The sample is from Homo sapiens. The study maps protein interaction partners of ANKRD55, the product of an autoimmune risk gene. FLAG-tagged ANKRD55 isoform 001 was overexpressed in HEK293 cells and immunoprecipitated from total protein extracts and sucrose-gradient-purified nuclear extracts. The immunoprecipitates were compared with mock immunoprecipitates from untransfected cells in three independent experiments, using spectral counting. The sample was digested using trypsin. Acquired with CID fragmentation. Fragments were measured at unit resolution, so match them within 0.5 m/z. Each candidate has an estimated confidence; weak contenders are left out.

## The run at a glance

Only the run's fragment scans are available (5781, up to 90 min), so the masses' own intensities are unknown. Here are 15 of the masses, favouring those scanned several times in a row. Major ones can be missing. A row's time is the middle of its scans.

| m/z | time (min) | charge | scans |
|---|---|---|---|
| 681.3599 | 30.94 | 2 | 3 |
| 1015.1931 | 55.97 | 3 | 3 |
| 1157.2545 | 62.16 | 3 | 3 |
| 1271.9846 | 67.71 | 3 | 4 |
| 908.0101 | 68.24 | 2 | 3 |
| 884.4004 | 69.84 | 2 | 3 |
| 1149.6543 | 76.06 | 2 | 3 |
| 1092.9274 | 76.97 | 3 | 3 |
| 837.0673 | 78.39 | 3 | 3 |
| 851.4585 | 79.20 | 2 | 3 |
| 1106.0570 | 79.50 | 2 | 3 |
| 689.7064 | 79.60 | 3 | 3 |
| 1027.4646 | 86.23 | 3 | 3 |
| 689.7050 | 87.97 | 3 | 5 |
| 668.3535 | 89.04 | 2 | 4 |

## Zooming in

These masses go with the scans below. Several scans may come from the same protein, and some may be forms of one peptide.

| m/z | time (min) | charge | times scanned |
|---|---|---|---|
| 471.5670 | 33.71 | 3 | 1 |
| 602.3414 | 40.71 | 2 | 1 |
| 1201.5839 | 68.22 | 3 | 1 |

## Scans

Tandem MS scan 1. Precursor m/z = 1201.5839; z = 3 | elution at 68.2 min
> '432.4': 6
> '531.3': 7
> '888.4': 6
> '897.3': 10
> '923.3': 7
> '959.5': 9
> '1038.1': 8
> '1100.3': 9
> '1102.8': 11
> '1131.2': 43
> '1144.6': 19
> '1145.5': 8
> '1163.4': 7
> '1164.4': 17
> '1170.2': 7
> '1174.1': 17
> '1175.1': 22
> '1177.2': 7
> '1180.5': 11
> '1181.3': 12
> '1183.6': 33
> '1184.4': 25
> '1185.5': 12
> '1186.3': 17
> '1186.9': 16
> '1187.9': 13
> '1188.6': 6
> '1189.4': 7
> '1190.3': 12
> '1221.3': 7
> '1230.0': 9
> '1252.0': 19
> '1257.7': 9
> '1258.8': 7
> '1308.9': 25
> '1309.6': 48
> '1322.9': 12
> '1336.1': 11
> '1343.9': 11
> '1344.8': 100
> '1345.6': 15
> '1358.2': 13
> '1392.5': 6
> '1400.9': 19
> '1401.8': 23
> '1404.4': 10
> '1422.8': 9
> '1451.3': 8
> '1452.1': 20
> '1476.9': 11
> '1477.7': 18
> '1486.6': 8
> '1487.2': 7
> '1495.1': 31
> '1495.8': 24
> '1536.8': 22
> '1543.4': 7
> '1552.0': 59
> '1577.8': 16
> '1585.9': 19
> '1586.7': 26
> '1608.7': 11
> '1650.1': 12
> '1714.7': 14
Match: ASGATILSTLANLEGEETFEAAM[+15.9949]LGQAEEVVQER + a sodium ion in place of a proton (+21.982 Da) (site open) - 0.90
Explained peaks: y3+ (432.4), y4+ (531.3), y7+ (888.4), y16++ (923.3), y8+ (959.5), y18++ (1038.1), b22++ (1100.3), y19++ (1102.8), y20++ (1131.2), y10+ (1144.6), y10+ M+1 (1145.5), b24-H2O++ (1221.3), b24++ (1230.0), y22++ (1252.0), y11+ (1257.7), y23++ (1308.9), b26++ (1322.9), y24++ (1344.8), b27++ (1358.2), b28++ (1422.8), y26++ (1452.1), b29++ (1487.2), y27++ (1495.1), b30++ (1536.8), y28++ (1552.0), b31++ (1586.7), y29++ (1608.7), b33++ (1714.7)

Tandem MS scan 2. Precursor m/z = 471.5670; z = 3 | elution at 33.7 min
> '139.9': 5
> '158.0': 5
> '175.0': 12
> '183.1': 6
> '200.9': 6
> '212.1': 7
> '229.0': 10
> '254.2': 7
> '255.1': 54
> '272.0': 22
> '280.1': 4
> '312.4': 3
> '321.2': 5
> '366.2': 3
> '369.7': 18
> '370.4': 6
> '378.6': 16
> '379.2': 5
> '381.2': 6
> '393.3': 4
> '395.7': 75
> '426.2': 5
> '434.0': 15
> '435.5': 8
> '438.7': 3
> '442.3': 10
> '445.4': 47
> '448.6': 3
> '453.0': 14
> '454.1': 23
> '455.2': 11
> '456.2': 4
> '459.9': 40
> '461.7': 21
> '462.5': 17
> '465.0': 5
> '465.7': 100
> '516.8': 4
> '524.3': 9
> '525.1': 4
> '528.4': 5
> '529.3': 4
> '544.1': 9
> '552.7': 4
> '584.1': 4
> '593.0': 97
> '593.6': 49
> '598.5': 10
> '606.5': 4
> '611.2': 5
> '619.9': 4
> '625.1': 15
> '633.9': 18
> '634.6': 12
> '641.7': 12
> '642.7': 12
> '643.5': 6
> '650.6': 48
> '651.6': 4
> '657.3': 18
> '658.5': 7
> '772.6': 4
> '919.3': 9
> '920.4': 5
Match: LDTTLIDFTDMK - 0.75
Explained peaks: b2+ (229.0), y6-H2O++ (369.7), y6++ (378.6), y3+ (393.3), y7++ (435.5), b8++ (459.9), p-H2O+++ (465.7), b5+ (544.1), y10++ (593.0), b11++ (633.9), y11++ (650.6), b6+ (657.3), b7+ (772.6), b8+ (919.3), b8+ M+1 (920.4)

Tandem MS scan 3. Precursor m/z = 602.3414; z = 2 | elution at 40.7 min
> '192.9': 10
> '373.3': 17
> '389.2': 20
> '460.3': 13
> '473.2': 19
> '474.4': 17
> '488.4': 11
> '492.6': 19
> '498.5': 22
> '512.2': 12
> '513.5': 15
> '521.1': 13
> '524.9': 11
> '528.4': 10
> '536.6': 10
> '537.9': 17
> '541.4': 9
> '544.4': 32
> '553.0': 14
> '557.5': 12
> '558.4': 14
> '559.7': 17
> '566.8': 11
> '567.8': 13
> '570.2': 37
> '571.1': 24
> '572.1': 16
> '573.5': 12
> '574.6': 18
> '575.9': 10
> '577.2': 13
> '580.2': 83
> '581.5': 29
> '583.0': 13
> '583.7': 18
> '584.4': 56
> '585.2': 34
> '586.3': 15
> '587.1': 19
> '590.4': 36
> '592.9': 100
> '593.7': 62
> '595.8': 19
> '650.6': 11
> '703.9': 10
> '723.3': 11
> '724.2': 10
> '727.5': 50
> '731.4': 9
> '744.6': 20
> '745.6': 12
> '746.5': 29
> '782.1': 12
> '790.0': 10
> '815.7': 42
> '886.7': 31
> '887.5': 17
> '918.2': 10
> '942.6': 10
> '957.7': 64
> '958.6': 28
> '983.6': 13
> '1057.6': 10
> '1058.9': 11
Match: VM[+15.9949]AAASIANIVK - 0.99
Explained peaks: b4+ (389.2), b5+ (460.3), y5+ (544.4), y11++ (553.0), p-H2O++ (592.9), y7-NH3+ (727.5), b8+ (731.4), y7+ (744.6), y7+ M+1 (745.6), y8+ (815.7), y9+ (886.7), y9+ M+1 (887.5), y10+ (957.7), b11+ (1057.6)

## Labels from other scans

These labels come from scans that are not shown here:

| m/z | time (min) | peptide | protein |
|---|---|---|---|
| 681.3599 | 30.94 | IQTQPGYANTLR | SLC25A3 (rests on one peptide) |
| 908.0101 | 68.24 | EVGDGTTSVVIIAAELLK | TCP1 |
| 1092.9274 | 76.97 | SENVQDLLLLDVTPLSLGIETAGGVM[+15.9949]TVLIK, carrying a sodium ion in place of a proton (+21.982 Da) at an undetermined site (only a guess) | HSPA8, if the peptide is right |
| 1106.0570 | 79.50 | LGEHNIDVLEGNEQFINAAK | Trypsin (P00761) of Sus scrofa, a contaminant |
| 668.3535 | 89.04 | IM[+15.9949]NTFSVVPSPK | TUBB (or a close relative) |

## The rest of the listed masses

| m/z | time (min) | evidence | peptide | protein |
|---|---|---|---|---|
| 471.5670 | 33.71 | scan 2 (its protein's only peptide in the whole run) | LDTTLIDFTDMK (uncertain) | ANKRD13C, if the peptide is right (rests on one peptide) |
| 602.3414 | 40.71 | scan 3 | VM[+15.9949]AAASIANIVK | TCP1 |
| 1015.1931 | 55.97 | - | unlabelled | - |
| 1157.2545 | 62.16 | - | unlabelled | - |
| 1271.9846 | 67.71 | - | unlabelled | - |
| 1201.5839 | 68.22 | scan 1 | ASGATILSTLANLEGEETFEAAM[+15.9949]LGQAEEVVQER + a sodium ion in place of a proton (+21.982 Da) (site open) | TCP1 |
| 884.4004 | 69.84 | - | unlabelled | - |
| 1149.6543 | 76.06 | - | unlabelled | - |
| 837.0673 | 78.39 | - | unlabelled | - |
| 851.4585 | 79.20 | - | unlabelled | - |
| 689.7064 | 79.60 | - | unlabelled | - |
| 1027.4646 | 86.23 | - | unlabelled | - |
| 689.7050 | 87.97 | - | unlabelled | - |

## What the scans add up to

- Scans 1 and 3: 2 peptides of T-complex protein 1 subunit alpha (TCP1, P17987). These scans cover residues 22-33 and 322-355 of its 556 residues.